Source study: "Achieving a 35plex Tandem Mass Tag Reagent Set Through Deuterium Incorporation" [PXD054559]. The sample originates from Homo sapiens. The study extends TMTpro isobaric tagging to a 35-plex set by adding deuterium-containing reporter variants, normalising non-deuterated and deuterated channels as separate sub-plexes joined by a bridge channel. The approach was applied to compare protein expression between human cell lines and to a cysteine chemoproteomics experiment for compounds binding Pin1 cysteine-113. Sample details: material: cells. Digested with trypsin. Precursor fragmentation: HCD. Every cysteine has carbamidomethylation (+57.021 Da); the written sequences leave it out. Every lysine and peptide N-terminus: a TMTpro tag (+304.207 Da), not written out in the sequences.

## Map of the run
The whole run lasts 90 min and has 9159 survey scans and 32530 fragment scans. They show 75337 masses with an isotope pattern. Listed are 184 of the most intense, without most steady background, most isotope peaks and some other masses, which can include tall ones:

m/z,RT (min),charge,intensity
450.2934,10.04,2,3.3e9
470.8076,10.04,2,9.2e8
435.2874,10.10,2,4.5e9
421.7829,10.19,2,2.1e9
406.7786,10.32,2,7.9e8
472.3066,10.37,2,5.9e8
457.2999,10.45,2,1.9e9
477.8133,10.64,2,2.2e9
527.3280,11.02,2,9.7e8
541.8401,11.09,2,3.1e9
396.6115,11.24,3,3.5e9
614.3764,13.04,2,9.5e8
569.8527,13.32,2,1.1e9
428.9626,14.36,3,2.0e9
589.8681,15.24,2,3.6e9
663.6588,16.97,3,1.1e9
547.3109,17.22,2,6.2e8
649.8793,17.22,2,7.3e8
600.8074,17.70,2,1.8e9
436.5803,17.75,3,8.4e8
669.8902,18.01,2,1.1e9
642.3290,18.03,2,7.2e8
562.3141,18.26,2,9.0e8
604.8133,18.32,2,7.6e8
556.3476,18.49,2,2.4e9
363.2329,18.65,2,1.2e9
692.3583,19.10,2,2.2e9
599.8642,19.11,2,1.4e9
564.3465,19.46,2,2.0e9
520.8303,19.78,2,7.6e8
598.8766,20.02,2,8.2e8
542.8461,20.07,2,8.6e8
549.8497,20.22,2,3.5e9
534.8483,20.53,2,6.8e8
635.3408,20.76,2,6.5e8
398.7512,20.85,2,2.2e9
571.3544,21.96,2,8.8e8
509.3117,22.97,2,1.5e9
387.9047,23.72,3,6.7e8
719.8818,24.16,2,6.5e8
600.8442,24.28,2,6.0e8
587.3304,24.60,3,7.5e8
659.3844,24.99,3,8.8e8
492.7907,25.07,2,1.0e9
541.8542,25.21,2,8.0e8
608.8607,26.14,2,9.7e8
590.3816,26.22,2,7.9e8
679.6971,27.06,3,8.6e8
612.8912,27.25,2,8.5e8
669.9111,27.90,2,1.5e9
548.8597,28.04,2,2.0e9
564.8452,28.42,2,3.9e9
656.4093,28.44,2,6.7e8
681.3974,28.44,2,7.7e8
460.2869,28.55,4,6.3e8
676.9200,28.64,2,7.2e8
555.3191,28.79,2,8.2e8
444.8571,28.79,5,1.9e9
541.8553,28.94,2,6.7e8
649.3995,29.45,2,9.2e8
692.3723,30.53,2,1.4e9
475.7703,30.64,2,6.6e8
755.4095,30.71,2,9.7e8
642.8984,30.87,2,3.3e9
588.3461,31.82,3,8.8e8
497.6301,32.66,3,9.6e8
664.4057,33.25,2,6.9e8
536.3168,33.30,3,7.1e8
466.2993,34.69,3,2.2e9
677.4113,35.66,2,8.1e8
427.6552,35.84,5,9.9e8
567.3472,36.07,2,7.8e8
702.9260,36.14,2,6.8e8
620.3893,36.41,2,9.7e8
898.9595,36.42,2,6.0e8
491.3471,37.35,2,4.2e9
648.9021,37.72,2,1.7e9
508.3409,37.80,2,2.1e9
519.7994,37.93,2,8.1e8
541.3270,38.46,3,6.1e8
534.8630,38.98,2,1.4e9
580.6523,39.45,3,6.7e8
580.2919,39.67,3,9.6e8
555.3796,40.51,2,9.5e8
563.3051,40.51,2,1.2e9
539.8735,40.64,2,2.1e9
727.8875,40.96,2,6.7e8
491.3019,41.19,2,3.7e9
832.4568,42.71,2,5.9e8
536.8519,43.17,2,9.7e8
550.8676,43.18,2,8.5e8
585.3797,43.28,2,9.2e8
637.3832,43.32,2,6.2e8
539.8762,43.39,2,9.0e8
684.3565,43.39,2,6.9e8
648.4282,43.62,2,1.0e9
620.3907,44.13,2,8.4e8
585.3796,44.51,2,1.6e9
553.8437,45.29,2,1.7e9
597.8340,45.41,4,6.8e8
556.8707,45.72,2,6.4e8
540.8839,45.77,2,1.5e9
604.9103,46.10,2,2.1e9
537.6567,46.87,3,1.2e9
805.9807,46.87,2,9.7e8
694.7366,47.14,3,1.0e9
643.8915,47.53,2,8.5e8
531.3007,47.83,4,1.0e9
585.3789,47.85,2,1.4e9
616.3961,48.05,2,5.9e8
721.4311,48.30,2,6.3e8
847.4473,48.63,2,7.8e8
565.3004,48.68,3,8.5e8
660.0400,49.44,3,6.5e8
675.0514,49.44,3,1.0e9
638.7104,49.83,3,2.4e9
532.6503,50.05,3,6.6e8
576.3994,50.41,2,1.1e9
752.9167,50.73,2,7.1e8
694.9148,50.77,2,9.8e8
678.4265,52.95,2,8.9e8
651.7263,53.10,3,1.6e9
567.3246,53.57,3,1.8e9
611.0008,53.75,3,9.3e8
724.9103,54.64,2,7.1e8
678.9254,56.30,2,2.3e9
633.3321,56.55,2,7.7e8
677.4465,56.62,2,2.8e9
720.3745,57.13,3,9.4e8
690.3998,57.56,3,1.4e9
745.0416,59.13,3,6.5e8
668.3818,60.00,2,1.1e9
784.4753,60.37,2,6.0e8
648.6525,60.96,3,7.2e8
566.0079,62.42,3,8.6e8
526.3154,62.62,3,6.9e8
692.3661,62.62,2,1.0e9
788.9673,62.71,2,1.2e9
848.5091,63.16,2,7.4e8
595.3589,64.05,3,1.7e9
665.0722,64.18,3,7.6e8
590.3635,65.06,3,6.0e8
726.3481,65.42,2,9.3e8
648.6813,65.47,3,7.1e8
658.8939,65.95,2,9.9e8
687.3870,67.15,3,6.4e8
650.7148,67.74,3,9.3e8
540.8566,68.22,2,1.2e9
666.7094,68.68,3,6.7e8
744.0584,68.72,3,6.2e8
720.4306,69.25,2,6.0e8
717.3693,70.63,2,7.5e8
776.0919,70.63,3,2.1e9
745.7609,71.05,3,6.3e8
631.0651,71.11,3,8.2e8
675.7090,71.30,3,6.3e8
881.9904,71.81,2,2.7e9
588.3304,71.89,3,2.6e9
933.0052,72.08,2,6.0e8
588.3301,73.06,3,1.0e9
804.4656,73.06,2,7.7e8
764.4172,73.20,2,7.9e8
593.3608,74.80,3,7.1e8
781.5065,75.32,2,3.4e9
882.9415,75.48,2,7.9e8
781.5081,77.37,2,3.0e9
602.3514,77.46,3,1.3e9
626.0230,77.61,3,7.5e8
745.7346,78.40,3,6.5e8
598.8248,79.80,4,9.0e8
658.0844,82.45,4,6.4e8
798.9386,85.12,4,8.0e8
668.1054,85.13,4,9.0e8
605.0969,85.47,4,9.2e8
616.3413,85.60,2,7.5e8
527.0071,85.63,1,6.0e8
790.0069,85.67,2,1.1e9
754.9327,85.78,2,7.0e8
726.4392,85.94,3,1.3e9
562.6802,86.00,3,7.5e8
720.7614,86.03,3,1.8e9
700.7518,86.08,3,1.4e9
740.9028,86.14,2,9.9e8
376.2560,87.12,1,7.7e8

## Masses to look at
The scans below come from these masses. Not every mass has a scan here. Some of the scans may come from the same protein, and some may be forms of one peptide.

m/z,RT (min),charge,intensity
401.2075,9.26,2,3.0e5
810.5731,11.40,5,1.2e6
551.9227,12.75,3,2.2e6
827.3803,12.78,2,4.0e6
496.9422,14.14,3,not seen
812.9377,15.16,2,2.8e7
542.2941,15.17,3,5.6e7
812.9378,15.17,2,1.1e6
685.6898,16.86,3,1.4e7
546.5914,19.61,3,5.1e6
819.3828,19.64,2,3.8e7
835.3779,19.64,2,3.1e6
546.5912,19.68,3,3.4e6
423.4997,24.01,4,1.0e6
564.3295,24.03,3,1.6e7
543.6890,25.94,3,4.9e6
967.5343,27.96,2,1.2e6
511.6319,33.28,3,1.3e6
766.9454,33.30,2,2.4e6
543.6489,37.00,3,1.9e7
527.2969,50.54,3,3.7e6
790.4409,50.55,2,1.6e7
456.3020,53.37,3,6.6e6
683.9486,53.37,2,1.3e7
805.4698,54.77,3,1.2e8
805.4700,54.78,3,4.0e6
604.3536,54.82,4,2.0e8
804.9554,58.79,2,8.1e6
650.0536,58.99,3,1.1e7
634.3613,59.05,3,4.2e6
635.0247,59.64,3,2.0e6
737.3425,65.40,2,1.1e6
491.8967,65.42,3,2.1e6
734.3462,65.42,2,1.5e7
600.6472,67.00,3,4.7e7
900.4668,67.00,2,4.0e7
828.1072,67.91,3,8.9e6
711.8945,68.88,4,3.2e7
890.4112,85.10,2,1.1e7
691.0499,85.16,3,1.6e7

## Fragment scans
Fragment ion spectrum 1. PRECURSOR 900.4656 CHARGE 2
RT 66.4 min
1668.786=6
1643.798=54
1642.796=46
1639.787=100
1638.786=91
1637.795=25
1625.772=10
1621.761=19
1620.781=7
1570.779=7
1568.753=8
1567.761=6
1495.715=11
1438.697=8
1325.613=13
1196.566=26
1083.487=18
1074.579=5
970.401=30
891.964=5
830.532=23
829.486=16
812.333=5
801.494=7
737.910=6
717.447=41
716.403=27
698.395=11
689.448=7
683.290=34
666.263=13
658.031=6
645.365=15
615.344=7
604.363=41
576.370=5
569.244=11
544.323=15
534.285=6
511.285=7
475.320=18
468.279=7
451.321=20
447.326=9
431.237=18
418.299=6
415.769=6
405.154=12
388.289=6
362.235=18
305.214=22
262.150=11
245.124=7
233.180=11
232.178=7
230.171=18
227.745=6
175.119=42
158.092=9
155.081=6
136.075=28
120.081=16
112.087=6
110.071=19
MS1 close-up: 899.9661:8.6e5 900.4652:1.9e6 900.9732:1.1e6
Best candidate: GLELIASENFCSR
Conf.: 0.99
Source protein: Serine hydroxymethyltransferase, mitochondrial (SHMT2, P34897)
Interpreted peaks: 112.087 is imm. R-17, 120.081 is imm. F, 158.092 is y1-17, 175.119 is y1, 245.124 is y2-17, 262.150 is y2, 305.214 is tag ion, 362.235 is b1, 405.154 is y3-17, 447.326 is a2, 475.320 is b2, 569.244 is y4, 576.370 is a3, 604.363 is b3, 666.263 is y5-17, 683.290 is y5, 689.448 is a4, 717.447 is b4, 812.333 is y6, 830.532 is b5, 970.401 is y8, 1083.487 is y9, 1196.566 is y10, 1325.613 is y11, 1438.697 is y12

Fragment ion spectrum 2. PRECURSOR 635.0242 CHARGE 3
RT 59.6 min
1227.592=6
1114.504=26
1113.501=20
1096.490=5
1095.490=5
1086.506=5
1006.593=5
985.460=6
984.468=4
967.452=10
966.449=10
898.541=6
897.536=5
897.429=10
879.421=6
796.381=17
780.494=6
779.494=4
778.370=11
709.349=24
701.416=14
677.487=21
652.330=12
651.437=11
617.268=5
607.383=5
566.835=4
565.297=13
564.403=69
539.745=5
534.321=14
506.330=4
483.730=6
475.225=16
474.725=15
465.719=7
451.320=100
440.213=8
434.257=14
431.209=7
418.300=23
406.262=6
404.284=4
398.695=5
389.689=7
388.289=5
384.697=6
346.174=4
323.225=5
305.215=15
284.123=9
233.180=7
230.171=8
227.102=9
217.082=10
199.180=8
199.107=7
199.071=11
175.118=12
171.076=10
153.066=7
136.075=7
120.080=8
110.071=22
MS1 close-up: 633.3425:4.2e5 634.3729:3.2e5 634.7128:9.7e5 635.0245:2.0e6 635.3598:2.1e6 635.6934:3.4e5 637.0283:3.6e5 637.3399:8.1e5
Best candidate: EMSGSTSELLIK
Conf.: 0.90
Source protein: E3 ubiquitin-protein ligase RAD18 (RAD18, Q9NS91)
Interpreted peaks: 199.071 is int SE-18, 217.082 is int SE, 305.215 is tag ion, 406.262 is a1, 434.257 is b1, 451.320 is y1, 564.403 is y2, 565.297 is b2, 652.330 is b3, 677.487 is y3, 709.349 is b4, 778.370 is b5-18, 796.381 is b5, 879.421 is b6-18, 897.429 is b6, 966.449 is b7-18, 967.452 is b7-18 iso1, 984.468 is b7, 1095.490 is b8-18, 1096.490 is b8-18 iso1, 1113.501 is b8, 1114.504 is b8 iso1

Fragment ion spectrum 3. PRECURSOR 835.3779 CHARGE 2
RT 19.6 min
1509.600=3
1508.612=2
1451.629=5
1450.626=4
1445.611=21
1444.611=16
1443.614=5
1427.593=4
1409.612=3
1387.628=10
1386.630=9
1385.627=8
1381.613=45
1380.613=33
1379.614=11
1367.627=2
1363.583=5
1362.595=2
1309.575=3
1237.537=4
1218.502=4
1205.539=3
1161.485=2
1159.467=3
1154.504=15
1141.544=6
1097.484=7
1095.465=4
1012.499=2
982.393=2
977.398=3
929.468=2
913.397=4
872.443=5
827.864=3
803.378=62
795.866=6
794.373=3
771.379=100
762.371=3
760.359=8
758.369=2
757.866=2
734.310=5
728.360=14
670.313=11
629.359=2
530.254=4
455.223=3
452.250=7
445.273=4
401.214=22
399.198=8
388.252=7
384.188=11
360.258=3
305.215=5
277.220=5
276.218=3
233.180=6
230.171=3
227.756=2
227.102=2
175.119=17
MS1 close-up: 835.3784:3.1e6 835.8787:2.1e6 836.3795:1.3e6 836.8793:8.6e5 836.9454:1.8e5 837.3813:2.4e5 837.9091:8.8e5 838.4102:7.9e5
Best candidate: M(ox)GPSGGEGM(ox)EPER
Conf.: 0.90
Source protein: LIM and SH3 domain protein 1 (LASP1, Q14847)
Interpreted peaks: 175.119 is y1, 305.215 is tag ion, 384.188 is y3-17, 401.214 is y3, 445.273 is b2-64, 452.250 is b1, 530.254 is y4, 629.359 is b4-64, 670.313 is y6-64, 734.310 is y6, 803.378 is p-64(2+), 872.443 is b7-64, 913.397 is y9-64, 929.468 is b8-64, 977.398 is y9, 1097.484 is y11-64, 1154.504 is y12-64, 1161.485 is y11, 1205.539 is b10-64, 1218.502 is y12

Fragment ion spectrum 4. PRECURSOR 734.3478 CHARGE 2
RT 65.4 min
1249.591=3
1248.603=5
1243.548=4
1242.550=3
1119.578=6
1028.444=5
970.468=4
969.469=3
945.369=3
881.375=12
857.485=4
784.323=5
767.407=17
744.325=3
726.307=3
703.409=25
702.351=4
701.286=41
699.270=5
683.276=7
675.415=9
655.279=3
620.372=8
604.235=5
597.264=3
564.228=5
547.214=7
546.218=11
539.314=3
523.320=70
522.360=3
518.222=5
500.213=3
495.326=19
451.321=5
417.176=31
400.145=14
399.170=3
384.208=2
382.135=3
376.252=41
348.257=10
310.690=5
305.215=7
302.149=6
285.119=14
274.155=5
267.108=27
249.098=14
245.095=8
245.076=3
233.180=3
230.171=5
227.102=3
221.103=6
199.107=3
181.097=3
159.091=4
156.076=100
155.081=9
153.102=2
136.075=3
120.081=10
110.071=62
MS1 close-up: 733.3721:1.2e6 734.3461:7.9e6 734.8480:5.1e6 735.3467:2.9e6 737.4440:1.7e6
Best candidate: AFPM(ox)PGFDEH
Conf.: 0.99
Source protein: Serine hydroxymethyltransferase, mitochondrial (SHMT2, P34897)
Interpreted peaks: 110.071 is imm. H, 120.081 is imm. F, 155.081 is int PG, 156.076 is y1, 245.076 is int DE, 245.095 is int PM(ox), 267.108 is y2-18, 285.119 is y2, 302.149 is int PGF, 305.215 is tag ion, 348.257 is a1, 376.252 is b1, 382.135 is y3-18, 399.170 is int PM(ox)PG, 400.145 is y3, 417.176 is int PGFD, 495.326 is a2, 523.320 is b2, 546.218 is int PGFDE, 547.214 is y4, 604.235 is y5, 620.372 is b3, 683.276 is y6-18, 701.286 is y6, 702.351 is p-64(2+), 703.409 is b4-64, 767.407 is b4, 784.323 is y7-64, 857.485 is b6-64, 881.375 is y8-64, 945.369 is y8, 1028.444 is y9-64, 1119.578 is b8-64

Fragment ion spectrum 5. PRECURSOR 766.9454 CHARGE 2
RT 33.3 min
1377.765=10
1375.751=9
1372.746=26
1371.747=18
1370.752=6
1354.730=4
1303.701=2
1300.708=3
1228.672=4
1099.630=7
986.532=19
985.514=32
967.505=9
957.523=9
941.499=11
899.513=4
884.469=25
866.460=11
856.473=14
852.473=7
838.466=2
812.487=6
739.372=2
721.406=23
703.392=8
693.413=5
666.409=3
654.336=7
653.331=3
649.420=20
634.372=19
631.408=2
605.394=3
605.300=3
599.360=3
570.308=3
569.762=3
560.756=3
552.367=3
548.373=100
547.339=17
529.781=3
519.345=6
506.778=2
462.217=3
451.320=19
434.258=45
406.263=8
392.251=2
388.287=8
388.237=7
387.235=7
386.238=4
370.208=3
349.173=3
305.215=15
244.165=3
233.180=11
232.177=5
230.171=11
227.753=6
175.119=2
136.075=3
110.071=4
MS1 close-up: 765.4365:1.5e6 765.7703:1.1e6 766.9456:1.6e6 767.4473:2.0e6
Best candidate: EISSYTPK
Conf.: 0.99
Source protein: Probable helicase senataxin (SETX, Q7Z333)
Interpreted peaks: 136.075 is imm. Y, 305.215 is tag ion, 406.263 is a1, 434.258 is b1, 451.320 is y1, 519.345 is a2, 547.339 is b2, 548.373 is y2, 631.408 is y3-18, 634.372 is b3, 649.420 is y3, 693.413 is a4, 703.392 is b4-18, 721.406 is b4, 812.487 is y4, 856.473 is a5, 866.460 is b5-18, 884.469 is b5, 899.513 is y5, 957.523 is a6, 967.505 is b6-18, 985.514 is b6, 1099.630 is y7

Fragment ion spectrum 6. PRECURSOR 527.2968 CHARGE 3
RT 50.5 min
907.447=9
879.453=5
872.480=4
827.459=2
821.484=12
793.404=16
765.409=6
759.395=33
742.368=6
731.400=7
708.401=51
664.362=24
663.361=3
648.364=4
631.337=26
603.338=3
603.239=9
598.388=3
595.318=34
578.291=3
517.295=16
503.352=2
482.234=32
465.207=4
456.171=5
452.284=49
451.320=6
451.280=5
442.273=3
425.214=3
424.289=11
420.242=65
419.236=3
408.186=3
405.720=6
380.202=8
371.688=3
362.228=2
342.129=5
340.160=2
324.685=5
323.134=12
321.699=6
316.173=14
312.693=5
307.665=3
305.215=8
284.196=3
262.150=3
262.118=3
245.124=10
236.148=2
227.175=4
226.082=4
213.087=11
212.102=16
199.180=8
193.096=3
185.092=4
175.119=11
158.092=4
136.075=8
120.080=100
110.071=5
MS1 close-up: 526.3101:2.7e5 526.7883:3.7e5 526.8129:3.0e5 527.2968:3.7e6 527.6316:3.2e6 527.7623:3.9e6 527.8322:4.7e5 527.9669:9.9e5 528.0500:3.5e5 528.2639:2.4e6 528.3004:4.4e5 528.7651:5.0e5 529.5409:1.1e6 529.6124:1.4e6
Best candidate: DPNQILIGYSR
Conf.: 0.99
Source protein: LLGL scribble cell polarity complex component 2 (LLGL2, Q6P1M3)
Interpreted peaks: 136.075 is imm. Y, 158.092 is y1-17, 175.119 is y1, 199.180 is int IL-28, 212.102 is int PN, 227.175 is int IL, 245.124 is y2-17, 262.150 is y2, 284.196 is int LIG, 305.215 is tag ion, 340.160 is int PNQ, 408.186 is y3-17, 420.242 is b1, 425.214 is y3, 465.207 is y4-17, 482.234 is y4, 517.295 is b2, 578.291 is y5-17, 595.318 is y5, 603.338 is a3, 631.337 is b3, 708.401 is y6, 731.400 is a4, 742.368 is b4-17, 759.395 is b4, 821.484 is y7, 872.480 is b5

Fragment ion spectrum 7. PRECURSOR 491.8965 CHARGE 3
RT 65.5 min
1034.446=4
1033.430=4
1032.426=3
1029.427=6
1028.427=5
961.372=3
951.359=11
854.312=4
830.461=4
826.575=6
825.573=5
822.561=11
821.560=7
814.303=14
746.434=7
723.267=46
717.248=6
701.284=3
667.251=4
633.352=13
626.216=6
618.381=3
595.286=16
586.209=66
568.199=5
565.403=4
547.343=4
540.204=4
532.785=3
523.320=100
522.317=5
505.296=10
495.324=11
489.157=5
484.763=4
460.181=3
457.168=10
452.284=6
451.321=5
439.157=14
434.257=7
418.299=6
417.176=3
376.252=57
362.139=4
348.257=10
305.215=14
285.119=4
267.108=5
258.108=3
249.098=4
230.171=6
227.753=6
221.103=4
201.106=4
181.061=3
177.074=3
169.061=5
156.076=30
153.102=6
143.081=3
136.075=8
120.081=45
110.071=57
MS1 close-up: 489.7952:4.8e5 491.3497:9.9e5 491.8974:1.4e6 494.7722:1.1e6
Against scan 4, this peptide measures about 5.99 Da heavier. The peaks in common include that scan's b1, b2, y1 and y2. Moved by the same mass: that scan's y8 to 951.359.
Best candidate: AFPMPGFDEH, carrying a sodium ion in place of a proton (+21.982 Da) at an undetermined site
Conf.: 0.90
Source protein: Serine hydroxymethyltransferase, mitochondrial (SHMT2, P34897)
Interpreted peaks: 110.071 is imm. H, 120.081 is imm. F, 156.076 is y1, 267.108 is y2-18, 285.119 is y2, 305.215 is tag ion, 348.257 is a1, 362.139 is y6(2+), 376.252 is b1, 439.157 is int PGFD(na), 495.324 is a2, 523.320 is b2, 568.199 is int PGFD(na)E, 626.216 is y5, 667.251 is int PMPGFD(na), 723.267 is y6, 830.461 is b5-18, 854.312 is y7, 951.359 is y8

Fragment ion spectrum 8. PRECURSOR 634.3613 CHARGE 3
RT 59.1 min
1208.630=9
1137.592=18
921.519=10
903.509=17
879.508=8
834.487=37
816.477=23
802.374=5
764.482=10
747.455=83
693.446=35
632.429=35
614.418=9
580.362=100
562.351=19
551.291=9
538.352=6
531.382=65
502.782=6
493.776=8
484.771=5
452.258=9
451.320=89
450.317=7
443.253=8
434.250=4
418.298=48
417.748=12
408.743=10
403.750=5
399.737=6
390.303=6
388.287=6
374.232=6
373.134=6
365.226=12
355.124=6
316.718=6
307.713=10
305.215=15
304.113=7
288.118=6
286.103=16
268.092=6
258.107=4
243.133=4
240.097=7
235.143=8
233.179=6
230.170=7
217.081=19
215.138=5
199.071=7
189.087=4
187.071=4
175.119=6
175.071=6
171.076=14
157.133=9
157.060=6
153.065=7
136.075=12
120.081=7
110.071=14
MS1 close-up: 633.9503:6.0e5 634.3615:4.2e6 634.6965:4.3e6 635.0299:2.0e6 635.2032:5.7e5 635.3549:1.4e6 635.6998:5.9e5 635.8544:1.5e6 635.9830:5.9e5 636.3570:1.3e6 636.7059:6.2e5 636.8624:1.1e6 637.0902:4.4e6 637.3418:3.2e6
Best candidate: LLTDSSTDALEK
Conf.: 0.99
Source protein: Probable helicase senataxin (SETX, Q7Z333)
Interpreted peaks: 157.060 is int SS-18, 171.076 is int ST-18, 175.071 is int SS, 187.071 is int DA, 189.087 is int ST, 199.071 is int TD-18, 215.138 is int LT, 217.081 is int TD, 243.133 is int LE, 286.103 is int TDS-18, 288.118 is int TDA, 304.113 is int TDS, 305.215 is tag ion, 374.232 is y4-17(2+), 390.303 is a1, 418.298 is b1, 451.320 is y1, 531.382 is b2, 562.351 is y2-18, 580.362 is y2, 614.418 is b3-18, 632.429 is b3, 693.446 is y3, 747.455 is b4, 764.482 is y4, 816.477 is b5-18, 834.487 is b5, 879.508 is y5, 903.509 is b6-18, 921.519 is b6, 1137.592 is b8, 1208.630 is b9

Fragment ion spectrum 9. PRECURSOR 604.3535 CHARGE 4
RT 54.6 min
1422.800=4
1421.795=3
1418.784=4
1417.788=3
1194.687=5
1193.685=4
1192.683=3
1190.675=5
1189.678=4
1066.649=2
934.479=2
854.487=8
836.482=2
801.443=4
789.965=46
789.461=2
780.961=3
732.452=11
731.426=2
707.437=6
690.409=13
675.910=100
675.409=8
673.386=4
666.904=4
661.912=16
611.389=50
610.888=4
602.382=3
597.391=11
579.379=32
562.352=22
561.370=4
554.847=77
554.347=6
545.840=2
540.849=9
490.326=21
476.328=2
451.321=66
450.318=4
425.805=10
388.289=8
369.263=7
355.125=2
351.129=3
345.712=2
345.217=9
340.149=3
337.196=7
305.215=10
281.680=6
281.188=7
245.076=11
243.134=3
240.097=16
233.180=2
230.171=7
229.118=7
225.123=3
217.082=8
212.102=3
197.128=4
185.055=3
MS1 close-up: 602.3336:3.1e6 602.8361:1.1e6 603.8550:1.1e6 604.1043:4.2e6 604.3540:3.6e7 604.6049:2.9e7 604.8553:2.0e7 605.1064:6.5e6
Best candidate: KLEELELDEQQK
Conf.: 0.99
Source protein: Dual specificity mitogen-activated protein kinase kinase 2 (MAP2K2, P36507)
Interpreted peaks: 217.082 is int DE-28, 225.123 is int LE-18, 229.118 is int LD, 243.134 is int LE, 245.076 is int DE, 281.680 is y2-17(2+), 305.215 is tag ion, 345.712 is y3-17(2+), 369.263 is b1(2+), 425.805 is b2(2+), 451.321 is y1, 490.326 is b3(2+), 545.840 is b4-18(2+), 554.847 is b4(2+), 561.370 is y2-18, 562.352 is y2-17, 579.379 is y2, 602.382 is b5-18(2+), 611.389 is b5(2+), 666.904 is b6-18(2+), 675.910 is b6(2+), 690.409 is y3-17, 707.437 is y3, 732.452 is b7(2+), 780.961 is b8-18(2+), 789.965 is b8(2+), 836.482 is y4, 854.487 is b9(2+), 934.479 is y5-17

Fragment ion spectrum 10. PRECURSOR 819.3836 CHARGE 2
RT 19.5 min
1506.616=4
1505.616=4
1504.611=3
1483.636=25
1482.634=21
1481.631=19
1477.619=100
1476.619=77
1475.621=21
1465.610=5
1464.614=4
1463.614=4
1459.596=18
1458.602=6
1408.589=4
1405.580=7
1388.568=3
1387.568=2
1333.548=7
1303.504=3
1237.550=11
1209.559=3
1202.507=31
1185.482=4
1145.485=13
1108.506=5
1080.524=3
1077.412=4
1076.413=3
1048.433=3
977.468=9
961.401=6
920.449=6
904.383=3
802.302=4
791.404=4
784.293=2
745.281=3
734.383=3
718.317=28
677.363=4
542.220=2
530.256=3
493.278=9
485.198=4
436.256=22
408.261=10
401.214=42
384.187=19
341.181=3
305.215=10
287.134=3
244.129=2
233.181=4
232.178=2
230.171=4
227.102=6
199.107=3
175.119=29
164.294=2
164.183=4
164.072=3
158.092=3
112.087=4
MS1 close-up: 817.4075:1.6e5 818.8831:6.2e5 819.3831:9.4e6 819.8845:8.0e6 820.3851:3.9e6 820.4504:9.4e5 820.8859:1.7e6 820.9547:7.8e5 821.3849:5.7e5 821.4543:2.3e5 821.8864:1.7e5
Against scan 3, this peptide measures about 31.99 Da lighter. The peaks in common include that scan's y1, y3 and y4.
Best candidate: MGPSGGEGMEPER
Conf.: 0.99
Source protein: LIM and SH3 domain protein 1 (LASP1, Q14847)
Interpreted peaks: 112.087 is imm. R-17, 158.092 is y1-17, 175.119 is y1, 287.134 is y2-17, 305.215 is tag ion, 384.187 is y3-17, 401.214 is y3, 408.261 is a1, 436.256 is b1, 485.198 is int PSGGEG, 493.278 is b2, 530.256 is y4, 677.363 is b4, 718.317 is y6, 734.383 is b5, 791.404 is b6, 904.383 is y8, 920.449 is b7, 961.401 is y9, 977.468 is b8, 1048.433 is y10, 1108.506 is b9, 1145.485 is y11, 1185.482 is y12-17, 1202.507 is y12, 1209.559 is a10, 1237.550 is b10

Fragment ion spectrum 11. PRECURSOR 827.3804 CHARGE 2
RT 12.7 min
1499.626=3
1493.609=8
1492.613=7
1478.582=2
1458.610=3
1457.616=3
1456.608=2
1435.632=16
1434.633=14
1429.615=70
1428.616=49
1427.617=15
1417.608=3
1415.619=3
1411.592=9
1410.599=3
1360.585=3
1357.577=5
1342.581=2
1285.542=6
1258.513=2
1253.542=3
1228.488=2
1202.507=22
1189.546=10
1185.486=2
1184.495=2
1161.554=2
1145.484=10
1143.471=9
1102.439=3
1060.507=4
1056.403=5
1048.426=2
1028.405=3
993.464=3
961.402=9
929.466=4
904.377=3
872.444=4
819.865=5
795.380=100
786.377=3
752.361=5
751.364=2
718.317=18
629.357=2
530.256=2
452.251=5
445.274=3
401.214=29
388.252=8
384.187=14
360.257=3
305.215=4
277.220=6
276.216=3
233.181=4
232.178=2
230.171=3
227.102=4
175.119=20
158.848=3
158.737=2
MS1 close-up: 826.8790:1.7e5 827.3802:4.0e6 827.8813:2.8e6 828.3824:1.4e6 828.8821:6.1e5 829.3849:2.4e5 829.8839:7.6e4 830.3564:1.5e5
Compared with scan 3, the neutral mass is about 15.99 Da lighter. The peaks in common include scan 3's b1, y1, y3 and y4. Shifted by that mass: that scan's y6 to 718.317, y9 to 961.402, y11 to 1145.484, y12 to 1202.507.
Best candidate: M(ox)GPSGGEGMEPER
Conf.: 0.99
Source protein: LIM and SH3 domain protein 1 (LASP1, Q14847)
Interpreted peaks: 175.119 is y1, 305.215 is tag ion, 384.187 is y3-17, 401.214 is y3, 445.274 is b2-64, 452.251 is b1, 530.256 is y4, 629.357 is b4-64, 718.317 is y6, 795.380 is p-64(2+), 872.444 is b7-64, 904.377 is y8, 929.466 is b8-64, 961.402 is y9, 993.464 is b8, 1048.426 is y10, 1060.507 is b9-64, 1145.484 is y11, 1184.495 is y12-18, 1185.486 is y12-17, 1189.546 is b10-64, 1202.507 is y12, 1253.542 is b10

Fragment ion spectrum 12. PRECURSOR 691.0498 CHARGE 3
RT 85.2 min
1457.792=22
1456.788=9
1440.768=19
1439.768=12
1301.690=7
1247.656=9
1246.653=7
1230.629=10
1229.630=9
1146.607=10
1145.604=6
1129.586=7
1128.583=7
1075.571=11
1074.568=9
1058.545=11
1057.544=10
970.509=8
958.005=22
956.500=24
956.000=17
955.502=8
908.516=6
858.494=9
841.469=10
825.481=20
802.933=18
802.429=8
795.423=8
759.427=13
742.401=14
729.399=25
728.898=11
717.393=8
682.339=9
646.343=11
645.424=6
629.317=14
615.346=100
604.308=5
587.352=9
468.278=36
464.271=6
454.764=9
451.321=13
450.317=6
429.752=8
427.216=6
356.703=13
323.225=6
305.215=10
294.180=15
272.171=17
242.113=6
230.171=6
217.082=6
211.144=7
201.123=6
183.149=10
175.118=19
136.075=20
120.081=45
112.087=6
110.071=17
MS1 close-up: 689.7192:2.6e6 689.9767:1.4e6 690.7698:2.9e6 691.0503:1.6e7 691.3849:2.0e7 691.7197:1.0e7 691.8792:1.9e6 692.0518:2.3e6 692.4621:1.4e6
Best candidate: YFPLTASEVLSMRPR
Conf.: 0.99
Source protein: Ankyrin repeat and SAM domain-containing protein 1A (ANKS1A, Q92625)
Interpreted peaks: 112.087 is imm. R-17, 120.081 is imm. F, 136.075 is imm. Y, 175.118 is y1, 183.149 is int PL-28, 201.123 is int LS, 211.144 is int PL, 217.082 is int SE, 272.171 is y2, 305.215 is tag ion, 429.752 is y7(2+), 468.278 is b1, 587.352 is a2, 615.346 is b2, 629.317 is y5-17, 646.343 is y5, 728.898 is y13(2+), 742.401 is y6-17, 759.427 is y6, 802.429 is y14(2+), 825.481 is b4, 841.469 is y7-17, 858.494 is y7, 908.516 is b5-18, 970.509 is y8-17, 1057.544 is y9-17, 1058.545 is y9-17 iso1, 1074.568 is y9, 1075.571 is y9 iso1, 1128.583 is y10-17, 1129.586 is y10-17 iso1, 1145.604 is y10, 1229.630 is y11-17, 1230.629 is y11-17 iso1, 1246.653 is y11, 1247.656 is y11 iso1, 1439.768 is y13-17, 1440.768 is y13-17 iso1, 1456.788 is y13

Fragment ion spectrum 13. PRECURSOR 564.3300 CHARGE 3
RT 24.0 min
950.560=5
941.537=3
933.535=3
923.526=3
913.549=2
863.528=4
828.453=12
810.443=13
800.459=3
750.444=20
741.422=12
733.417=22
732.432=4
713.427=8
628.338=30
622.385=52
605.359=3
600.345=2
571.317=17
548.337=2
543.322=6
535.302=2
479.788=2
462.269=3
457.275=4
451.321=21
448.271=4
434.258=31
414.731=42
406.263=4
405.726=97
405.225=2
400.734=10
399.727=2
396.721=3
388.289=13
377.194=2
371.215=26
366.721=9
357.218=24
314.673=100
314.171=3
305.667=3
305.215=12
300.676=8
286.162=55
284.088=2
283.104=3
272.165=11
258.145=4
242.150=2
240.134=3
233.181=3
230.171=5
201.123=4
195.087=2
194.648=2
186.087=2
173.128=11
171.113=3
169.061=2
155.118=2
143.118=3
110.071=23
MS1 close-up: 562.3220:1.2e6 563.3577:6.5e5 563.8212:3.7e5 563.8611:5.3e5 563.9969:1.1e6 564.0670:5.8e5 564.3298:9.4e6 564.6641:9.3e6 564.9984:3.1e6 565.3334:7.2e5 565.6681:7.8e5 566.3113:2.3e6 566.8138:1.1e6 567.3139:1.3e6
Best candidate: EHGLSIQGNK
Conf.: 0.99
Source protein: E3 ubiquitin-protein ligase RAD18 (RAD18, Q9NS91)
Interpreted peaks: 110.071 is imm. H, 143.118 is int GL-28, 171.113 is int GL, 173.128 is int LS-28, 186.087 is int QG, 195.087 is int HG, 201.123 is int LS, 240.134 is int GLS-18, 242.150 is int IQ, 258.145 is int GLS, 286.162 is b2(2+), 305.215 is tag ion, 305.667 is b3-18(2+), 314.673 is b3(2+), 371.215 is b4(2+), 405.726 is b5-18(2+), 406.263 is a1, 414.731 is b5(2+), 434.258 is b1, 451.321 is y1, 462.269 is b6-18(2+), 535.302 is b7(2+), 543.322 is a2, 548.337 is y2-17, 571.317 is b2, 600.345 is a3, 605.359 is y3-17, 622.385 is y3, 628.338 is b3, 713.427 is a4, 732.432 is y4-18, 733.417 is y4-17, 741.422 is b4, 750.444 is y4, 800.459 is a5, 810.443 is b5-18, 828.453 is b5, 863.528 is y5, 913.549 is a6, 923.526 is b6-18, 933.535 is y6-17, 941.537 is b6, 950.560 is y6

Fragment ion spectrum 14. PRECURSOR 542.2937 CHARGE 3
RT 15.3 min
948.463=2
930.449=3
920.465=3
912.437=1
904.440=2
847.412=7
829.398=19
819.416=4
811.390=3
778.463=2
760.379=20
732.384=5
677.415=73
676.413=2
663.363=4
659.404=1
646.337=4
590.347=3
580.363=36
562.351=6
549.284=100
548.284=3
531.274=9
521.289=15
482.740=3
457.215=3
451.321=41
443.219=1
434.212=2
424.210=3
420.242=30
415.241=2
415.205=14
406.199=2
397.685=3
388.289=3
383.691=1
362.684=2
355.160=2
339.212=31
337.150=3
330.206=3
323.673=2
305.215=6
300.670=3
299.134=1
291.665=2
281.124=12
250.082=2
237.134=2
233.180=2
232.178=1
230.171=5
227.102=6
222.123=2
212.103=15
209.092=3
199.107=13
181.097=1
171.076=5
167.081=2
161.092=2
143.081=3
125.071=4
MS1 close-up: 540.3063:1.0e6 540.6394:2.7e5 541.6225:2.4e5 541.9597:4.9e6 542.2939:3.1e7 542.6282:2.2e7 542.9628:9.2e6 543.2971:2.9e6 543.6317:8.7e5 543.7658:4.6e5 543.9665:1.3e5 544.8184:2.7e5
Best candidate: DEPNSTPEK
Conf.: 0.99
Source protein: Ribosomal L1 domain-containing protein 1 (RSL1D1, O76021)
Interpreted peaks: 181.097 is int TP-18, 199.107 is int TP, 209.092 is int EP-18, 212.103 is int PN, 227.102 is int EP, 281.124 is int PNS-18, 299.134 is int PNS, 305.215 is tag ion, 330.206 is y3-18(2+), 339.212 is y3(2+), 420.242 is b1, 451.321 is y1, 521.289 is a2, 531.274 is b2-18, 549.284 is b2, 562.351 is y2-18, 580.363 is y2, 646.337 is b3, 659.404 is y3-18, 677.415 is y3, 732.384 is a4, 760.379 is b4, 778.463 is y4, 819.416 is a5, 829.398 is b5-18, 847.412 is b5, 920.465 is a6, 930.449 is b6-18, 948.463 is b6

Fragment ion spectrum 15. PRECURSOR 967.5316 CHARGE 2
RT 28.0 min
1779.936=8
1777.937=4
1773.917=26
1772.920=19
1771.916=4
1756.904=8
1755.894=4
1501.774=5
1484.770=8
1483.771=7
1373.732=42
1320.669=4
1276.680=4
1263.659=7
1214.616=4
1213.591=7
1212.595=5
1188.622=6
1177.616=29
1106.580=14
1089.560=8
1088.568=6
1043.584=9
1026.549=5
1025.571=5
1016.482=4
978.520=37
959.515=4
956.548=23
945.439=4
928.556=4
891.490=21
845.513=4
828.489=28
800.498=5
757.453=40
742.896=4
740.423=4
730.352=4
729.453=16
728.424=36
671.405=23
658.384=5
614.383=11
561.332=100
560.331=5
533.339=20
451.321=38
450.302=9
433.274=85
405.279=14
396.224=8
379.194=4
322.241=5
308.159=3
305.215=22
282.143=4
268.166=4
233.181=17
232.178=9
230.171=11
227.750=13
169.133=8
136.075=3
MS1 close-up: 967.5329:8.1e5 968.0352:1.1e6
Best candidate: QQPVAQSYGGYK
Conf.: 0.99
Source protein: LIM and SH3 domain protein 1 (LASP1, Q14847)
Interpreted peaks: 136.075 is imm. Y, 268.166 is int PVA, 305.215 is tag ion, 396.224 is int QPVA, 405.279 is a1, 433.274 is b1, 451.321 is y1, 533.339 is a2, 561.332 is b2, 614.383 is y2, 658.384 is b3, 671.405 is y3, 728.424 is y4, 729.453 is a4, 740.423 is b4-17, 742.896 is y11-17(2+), 757.453 is b4, 800.498 is a5, 828.489 is b5, 891.490 is y5, 928.556 is a6, 956.548 is b6, 978.520 is y6, 1025.571 is b7-18, 1026.549 is b7-17, 1043.584 is b7, 1088.568 is y7-18, 1089.560 is y7-17, 1106.580 is y7, 1177.616 is y8, 1188.622 is b8-18, 1263.659 is b9, 1276.680 is y9, 1373.732 is y10, 1484.770 is y11-17

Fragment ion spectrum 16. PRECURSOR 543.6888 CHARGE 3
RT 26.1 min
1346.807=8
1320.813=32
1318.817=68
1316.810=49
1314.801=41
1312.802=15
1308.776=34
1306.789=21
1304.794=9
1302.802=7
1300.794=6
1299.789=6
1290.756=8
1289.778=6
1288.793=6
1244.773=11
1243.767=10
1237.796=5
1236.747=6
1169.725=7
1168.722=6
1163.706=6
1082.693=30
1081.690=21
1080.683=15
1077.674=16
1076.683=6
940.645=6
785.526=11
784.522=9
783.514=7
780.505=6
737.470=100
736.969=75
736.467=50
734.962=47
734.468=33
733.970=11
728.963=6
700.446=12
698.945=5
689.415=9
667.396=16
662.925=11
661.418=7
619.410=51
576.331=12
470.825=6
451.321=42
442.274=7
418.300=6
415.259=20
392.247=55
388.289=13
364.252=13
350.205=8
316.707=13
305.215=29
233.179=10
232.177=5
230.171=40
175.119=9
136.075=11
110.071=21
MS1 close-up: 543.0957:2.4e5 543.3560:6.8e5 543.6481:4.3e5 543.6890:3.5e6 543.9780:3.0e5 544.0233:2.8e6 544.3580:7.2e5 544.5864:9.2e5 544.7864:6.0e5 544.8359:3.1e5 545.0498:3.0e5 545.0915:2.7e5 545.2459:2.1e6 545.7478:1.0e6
Best candidate: SPSLGKK
Conf.: 0.90
Source protein: Ribosomal L1 domain-containing protein 1 (RSL1D1, O76021)
Interpreted peaks: 305.215 is tag ion, 364.252 is a1, 392.247 is b1, 451.321 is y1, 470.825 is y3(2+), 576.331 is b3, 619.410 is y6(2+), 661.418 is a4, 689.415 is b4, 940.645 is y3

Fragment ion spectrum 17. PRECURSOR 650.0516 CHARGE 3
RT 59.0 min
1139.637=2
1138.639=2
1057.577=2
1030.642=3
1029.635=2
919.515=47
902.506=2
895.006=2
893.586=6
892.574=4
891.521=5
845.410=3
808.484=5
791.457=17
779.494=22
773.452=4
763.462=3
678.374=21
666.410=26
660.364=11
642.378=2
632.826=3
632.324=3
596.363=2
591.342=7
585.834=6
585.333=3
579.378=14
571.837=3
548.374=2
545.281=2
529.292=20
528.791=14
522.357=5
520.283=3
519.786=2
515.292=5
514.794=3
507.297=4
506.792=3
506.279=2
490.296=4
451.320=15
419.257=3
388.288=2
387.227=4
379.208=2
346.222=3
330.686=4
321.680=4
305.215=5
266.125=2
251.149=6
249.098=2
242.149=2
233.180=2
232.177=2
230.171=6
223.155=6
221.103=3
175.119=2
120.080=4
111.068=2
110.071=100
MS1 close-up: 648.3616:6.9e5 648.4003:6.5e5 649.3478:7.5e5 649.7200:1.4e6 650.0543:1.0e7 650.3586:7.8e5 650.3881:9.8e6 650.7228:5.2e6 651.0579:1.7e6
Best candidate: NATSLQHLLSGAK
Conf.: 0.99
Source protein: N-alpha-acetyltransferase 16, NatA auxiliary subunit (NAA16, Q6N069)
Interpreted peaks: 110.071 is imm. H, 223.155 is int HL-28, 242.149 is int LQ, 251.149 is int HL, 266.125 is int QH, 305.215 is tag ion, 379.208 is int LQH, 419.257 is b1, 451.320 is y1, 490.296 is b2, 519.786 is b7-18(2+), 520.283 is b7-17(2+), 522.357 is y2, 528.791 is b7(2+), 579.378 is y3, 585.333 is b8(2+), 591.342 is b3, 660.364 is b4-18, 666.410 is y4, 678.374 is b4, 763.462 is a5, 773.452 is b5-18, 779.494 is y5, 791.457 is b5, 891.521 is a6, 892.574 is y6, 919.515 is b6, 1029.635 is y7

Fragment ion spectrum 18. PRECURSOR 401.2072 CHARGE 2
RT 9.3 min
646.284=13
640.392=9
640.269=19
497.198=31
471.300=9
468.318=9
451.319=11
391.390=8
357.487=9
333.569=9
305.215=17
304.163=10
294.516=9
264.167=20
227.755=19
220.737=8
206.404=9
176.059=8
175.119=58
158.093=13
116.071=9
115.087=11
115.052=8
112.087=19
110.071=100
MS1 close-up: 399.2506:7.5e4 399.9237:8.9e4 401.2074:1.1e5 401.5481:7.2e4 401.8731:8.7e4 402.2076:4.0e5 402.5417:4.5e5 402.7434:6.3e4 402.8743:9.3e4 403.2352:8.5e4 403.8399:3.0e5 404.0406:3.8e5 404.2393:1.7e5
Best candidate: not identified

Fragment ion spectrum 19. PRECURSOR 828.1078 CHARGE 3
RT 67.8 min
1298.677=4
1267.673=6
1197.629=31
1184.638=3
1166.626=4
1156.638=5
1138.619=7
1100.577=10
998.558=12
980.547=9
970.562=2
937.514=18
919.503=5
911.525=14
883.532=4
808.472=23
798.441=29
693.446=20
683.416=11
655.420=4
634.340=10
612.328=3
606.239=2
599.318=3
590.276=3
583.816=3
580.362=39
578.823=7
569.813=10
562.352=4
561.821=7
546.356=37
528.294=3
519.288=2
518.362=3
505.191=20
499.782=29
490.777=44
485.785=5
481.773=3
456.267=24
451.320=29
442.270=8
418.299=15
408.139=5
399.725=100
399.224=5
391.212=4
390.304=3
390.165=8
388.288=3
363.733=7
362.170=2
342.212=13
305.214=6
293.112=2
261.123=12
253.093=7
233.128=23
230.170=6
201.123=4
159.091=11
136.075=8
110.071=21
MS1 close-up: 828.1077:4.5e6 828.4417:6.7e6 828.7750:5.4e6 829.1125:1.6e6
Best candidate: LQHDLSWTPYEDIEK
Conf.: 0.99
Source protein: Uncharacterized protein C1orf50 (C1orf50, Q9BV19)
Interpreted peaks: 110.071 is imm. H, 136.075 is imm. Y, 159.091 is imm. W, 201.123 is int LS, 233.128 is int PY-28, 253.093 is int HD, 261.123 is int PY, 293.112 is int YE, 305.214 is tag ion, 342.212 is b3(2+), 362.170 is int TPY, 390.165 is int PYE, 390.304 is a1, 391.212 is b4-17(2+), 399.725 is b4(2+), 408.139 is int YED, 418.299 is b1, 451.320 is y1, 456.267 is b5(2+), 490.777 is b6-18(2+), 499.782 is b6(2+), 505.191 is int PYED, 518.362 is a2, 546.356 is b2, 562.352 is y2-18, 580.362 is y2, 583.816 is b7-18(2+), 599.318 is y7(2+), 634.340 is b8-18(2+), 655.420 is a3, 683.416 is b3, 693.446 is y3, 798.441 is b4, 808.472 is y4, 883.532 is a5, 911.525 is b5, 919.503 is y5-18, 937.514 is y5, 970.562 is a6, 980.547 is b6-18, 998.558 is b6, 1100.577 is y6, 1156.638 is a7, 1166.626 is b7-18, 1184.638 is b7, 1197.629 is y7, 1267.673 is b8-18, 1298.677 is y8

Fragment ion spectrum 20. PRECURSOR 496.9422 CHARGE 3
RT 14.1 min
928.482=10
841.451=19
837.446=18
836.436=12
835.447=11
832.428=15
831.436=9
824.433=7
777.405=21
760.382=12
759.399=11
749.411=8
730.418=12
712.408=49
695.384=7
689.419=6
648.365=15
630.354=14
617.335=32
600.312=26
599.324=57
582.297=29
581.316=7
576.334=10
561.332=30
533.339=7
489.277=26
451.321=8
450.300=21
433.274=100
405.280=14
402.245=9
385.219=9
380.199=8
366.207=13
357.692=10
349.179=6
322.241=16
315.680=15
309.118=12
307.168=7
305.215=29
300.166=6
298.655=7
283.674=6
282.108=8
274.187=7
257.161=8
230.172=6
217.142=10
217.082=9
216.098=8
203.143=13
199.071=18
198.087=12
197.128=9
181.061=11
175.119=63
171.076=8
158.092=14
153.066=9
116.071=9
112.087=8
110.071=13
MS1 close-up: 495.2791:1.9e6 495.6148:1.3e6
Best candidate: unassigned

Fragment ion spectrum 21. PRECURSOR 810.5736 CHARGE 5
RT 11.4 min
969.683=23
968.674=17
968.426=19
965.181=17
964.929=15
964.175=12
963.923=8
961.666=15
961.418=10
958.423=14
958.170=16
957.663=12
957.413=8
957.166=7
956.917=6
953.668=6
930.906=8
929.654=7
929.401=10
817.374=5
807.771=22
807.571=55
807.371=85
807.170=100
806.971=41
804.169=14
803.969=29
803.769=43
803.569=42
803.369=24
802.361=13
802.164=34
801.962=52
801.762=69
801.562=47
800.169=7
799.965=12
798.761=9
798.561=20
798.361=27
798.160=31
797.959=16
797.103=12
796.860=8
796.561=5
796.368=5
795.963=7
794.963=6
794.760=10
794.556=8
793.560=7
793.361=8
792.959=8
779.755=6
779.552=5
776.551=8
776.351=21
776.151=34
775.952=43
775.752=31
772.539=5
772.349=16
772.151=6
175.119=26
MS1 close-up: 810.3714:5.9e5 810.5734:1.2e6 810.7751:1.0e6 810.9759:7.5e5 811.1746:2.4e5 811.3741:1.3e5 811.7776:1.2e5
Best candidate: unidentified

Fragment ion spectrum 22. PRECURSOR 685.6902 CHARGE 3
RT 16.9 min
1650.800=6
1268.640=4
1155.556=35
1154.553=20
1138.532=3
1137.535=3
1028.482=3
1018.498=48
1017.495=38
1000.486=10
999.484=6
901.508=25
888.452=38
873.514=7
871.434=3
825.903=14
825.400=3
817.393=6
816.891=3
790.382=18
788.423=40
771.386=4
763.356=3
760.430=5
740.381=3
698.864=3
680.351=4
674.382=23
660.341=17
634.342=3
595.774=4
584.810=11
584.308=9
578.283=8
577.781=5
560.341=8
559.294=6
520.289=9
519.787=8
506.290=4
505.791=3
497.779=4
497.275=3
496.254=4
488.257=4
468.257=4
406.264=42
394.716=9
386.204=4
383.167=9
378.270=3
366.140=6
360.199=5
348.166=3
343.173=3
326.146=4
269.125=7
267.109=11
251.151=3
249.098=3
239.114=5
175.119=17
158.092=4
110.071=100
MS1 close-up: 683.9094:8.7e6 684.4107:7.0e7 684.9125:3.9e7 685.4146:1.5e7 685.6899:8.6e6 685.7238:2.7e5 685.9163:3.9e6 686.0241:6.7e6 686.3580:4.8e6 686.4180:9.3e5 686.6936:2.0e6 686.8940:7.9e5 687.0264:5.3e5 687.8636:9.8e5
Best candidate: TPGNNLHEVETAQGQR
Conf.: 0.99
Source protein: Probable RNA-binding protein EIF1AD (EIF1AD, Q8N9N8)
Interpreted peaks: 110.071 is imm. H, 158.092 is y1-17, 175.119 is y1, 239.114 is int HE-28, 249.098 is int HE-18, 251.151 is int LH, 267.109 is int HE, 269.125 is int PGN, 343.173 is y3-17, 360.199 is y3, 378.270 is a1, 383.167 is int PGNN, 406.264 is b1, 488.257 is y4, 496.254 is int PGNNL, 519.787 is b7(2+), 520.289 is b7(2+) iso1, 559.294 is y5, 560.341 is b3, 577.781 is y10(2+), 584.308 is b8(2+), 584.810 is b8(2+) iso1, 660.341 is y6, 674.382 is b4, 740.381 is b11-17(2+), 760.430 is a5, 788.423 is b5, 816.891 is y15-17(2+), 817.393 is y15-17(2+) iso1, 825.400 is y15(2+), 871.434 is y8-17, 873.514 is a6, 888.452 is y8, 901.508 is b6, 999.484 is y9-18, 1017.495 is y9, 1018.498 is y9 iso1, 1137.535 is y10-17, 1138.532 is y10-17 iso1, 1154.553 is y10

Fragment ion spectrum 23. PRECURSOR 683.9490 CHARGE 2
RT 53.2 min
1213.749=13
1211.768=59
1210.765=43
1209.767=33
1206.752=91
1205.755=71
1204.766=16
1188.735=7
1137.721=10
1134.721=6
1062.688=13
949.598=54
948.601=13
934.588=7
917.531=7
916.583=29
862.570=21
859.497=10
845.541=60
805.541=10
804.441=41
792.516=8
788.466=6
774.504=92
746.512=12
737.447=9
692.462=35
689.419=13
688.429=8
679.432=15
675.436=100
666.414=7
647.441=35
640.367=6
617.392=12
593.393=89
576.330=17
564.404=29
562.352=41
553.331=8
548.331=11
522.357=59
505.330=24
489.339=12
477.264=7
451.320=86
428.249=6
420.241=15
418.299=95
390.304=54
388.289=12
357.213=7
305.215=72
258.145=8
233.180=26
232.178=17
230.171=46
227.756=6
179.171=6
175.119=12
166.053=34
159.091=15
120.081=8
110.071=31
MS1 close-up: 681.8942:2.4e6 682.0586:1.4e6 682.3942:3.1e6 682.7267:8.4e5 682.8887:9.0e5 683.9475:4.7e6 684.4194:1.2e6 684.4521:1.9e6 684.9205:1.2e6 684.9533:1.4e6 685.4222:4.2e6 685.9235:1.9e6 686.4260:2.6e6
Best candidate: ISGLVAAK
Conf.: 0.99
Source protein: Serine hydroxymethyltransferase, mitochondrial (SHMT2, P34897)
Interpreted peaks: 258.145 is int SGL, 305.215 is tag ion, 357.213 is int SGLV, 390.304 is a1, 418.299 is b1, 451.320 is y1, 505.330 is b2, 522.357 is y2, 562.352 is b3, 593.393 is y3, 647.441 is a4, 675.436 is b4, 692.462 is y4, 746.512 is a5, 774.504 is b5, 805.541 is y5, 845.541 is b6, 862.570 is y6, 916.583 is b7, 949.598 is y7

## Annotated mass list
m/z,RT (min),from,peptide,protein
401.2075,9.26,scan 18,no label,-
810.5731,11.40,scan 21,no label,-
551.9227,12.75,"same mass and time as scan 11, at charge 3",M(ox)GPSGGEGMEPER,LASP1
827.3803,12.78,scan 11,M(ox)GPSGGEGMEPER,LASP1
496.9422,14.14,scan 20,no label,-
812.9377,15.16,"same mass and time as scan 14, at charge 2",DEPNSTPEK,RSL1D1
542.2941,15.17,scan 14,DEPNSTPEK,RSL1D1
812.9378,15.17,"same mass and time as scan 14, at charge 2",DEPNSTPEK,RSL1D1
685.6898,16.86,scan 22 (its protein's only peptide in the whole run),TPGNNLHEVETAQGQR,EIF1AD (rests on one peptide)
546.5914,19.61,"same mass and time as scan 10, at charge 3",MGPSGGEGMEPER,LASP1
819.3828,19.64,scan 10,MGPSGGEGMEPER,LASP1
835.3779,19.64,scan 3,M(ox)GPSGGEGM(ox)EPER,LASP1
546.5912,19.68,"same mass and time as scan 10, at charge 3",MGPSGGEGMEPER,LASP1
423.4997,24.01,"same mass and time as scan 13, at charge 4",EHGLSIQGNK,RAD18
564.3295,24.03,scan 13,EHGLSIQGNK,RAD18
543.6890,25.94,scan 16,SPSLGKK,RSL1D1
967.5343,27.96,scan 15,QQPVAQSYGGYK,LASP1
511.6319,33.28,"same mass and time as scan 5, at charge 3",EISSYTPK,SETX
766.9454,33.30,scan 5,EISSYTPK,SETX
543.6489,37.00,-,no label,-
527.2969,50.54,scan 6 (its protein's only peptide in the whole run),DPNQILIGYSR,LLGL2 (rests on one peptide)
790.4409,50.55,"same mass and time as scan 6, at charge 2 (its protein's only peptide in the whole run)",DPNQILIGYSR,LLGL2 (rests on one peptide)
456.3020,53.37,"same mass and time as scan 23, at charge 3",ISGLVAAK,SHMT2
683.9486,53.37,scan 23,ISGLVAAK,SHMT2
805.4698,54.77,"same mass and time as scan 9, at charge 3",KLEELELDEQQK,MAP2K2
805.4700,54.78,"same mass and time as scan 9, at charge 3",KLEELELDEQQK,MAP2K2
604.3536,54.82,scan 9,KLEELELDEQQK,MAP2K2
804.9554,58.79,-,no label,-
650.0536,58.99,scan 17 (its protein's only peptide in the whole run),NATSLQHLLSGAK,NAA16 (rests on one peptide)
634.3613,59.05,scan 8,LLTDSSTDALEK,SETX
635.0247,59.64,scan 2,EMSGSTSELLIK,RAD18
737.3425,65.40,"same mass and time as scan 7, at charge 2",AFPMPGFDEH with a sodium ion in place of a proton (+21.982 Da) (unlocalised),SHMT2
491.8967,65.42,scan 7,AFPMPGFDEH with a sodium ion in place of a proton (+21.982 Da); the site is not settled,SHMT2
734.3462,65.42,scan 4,AFPM(ox)PGFDEH,SHMT2
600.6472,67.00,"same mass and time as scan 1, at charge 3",GLELIASENFCSR,SHMT2
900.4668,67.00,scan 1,GLELIASENFCSR,SHMT2
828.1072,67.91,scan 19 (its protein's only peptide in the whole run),LQHDLSWTPYEDIEK,C1orf50 (rests on one peptide)
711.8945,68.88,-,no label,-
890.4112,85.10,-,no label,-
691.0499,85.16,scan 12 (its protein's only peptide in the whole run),YFPLTASEVLSMRPR,ANKS1A (rests on one peptide)

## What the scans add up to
- Scans 1, 4, 7 and 23: 3 peptides of Serine hydroxymethyltransferase, mitochondrial (SHMT2, P34897). These scans cover residues 70-82, 255-262 and 495-504 of its 504 residues.
- Scans 2 and 13: 2 peptides of E3 ubiquitin-protein ligase RAD18 (RAD18, Q9NS91). These scans cover residues 140-151 and 262-271 of its 495 residues.
- Scans 3, 10, 11 and 15: 2 peptides of LIM and SH3 domain protein 1 (LASP1, Q14847). These scans cover residues 131-143 and 176-187 of its 261 residues.
- Scans 5 and 8: 2 peptides of Probable helicase senataxin (SETX, Q7Z333). These scans cover residues 717-724 and 746-757 of its 2677 residues.
- Scans 14 and 16: 2 peptides of Ribosomal L1 domain-containing protein 1 (RSL1D1, O76021). These scans cover residues 101-109 and 443-449 of its 490 residues.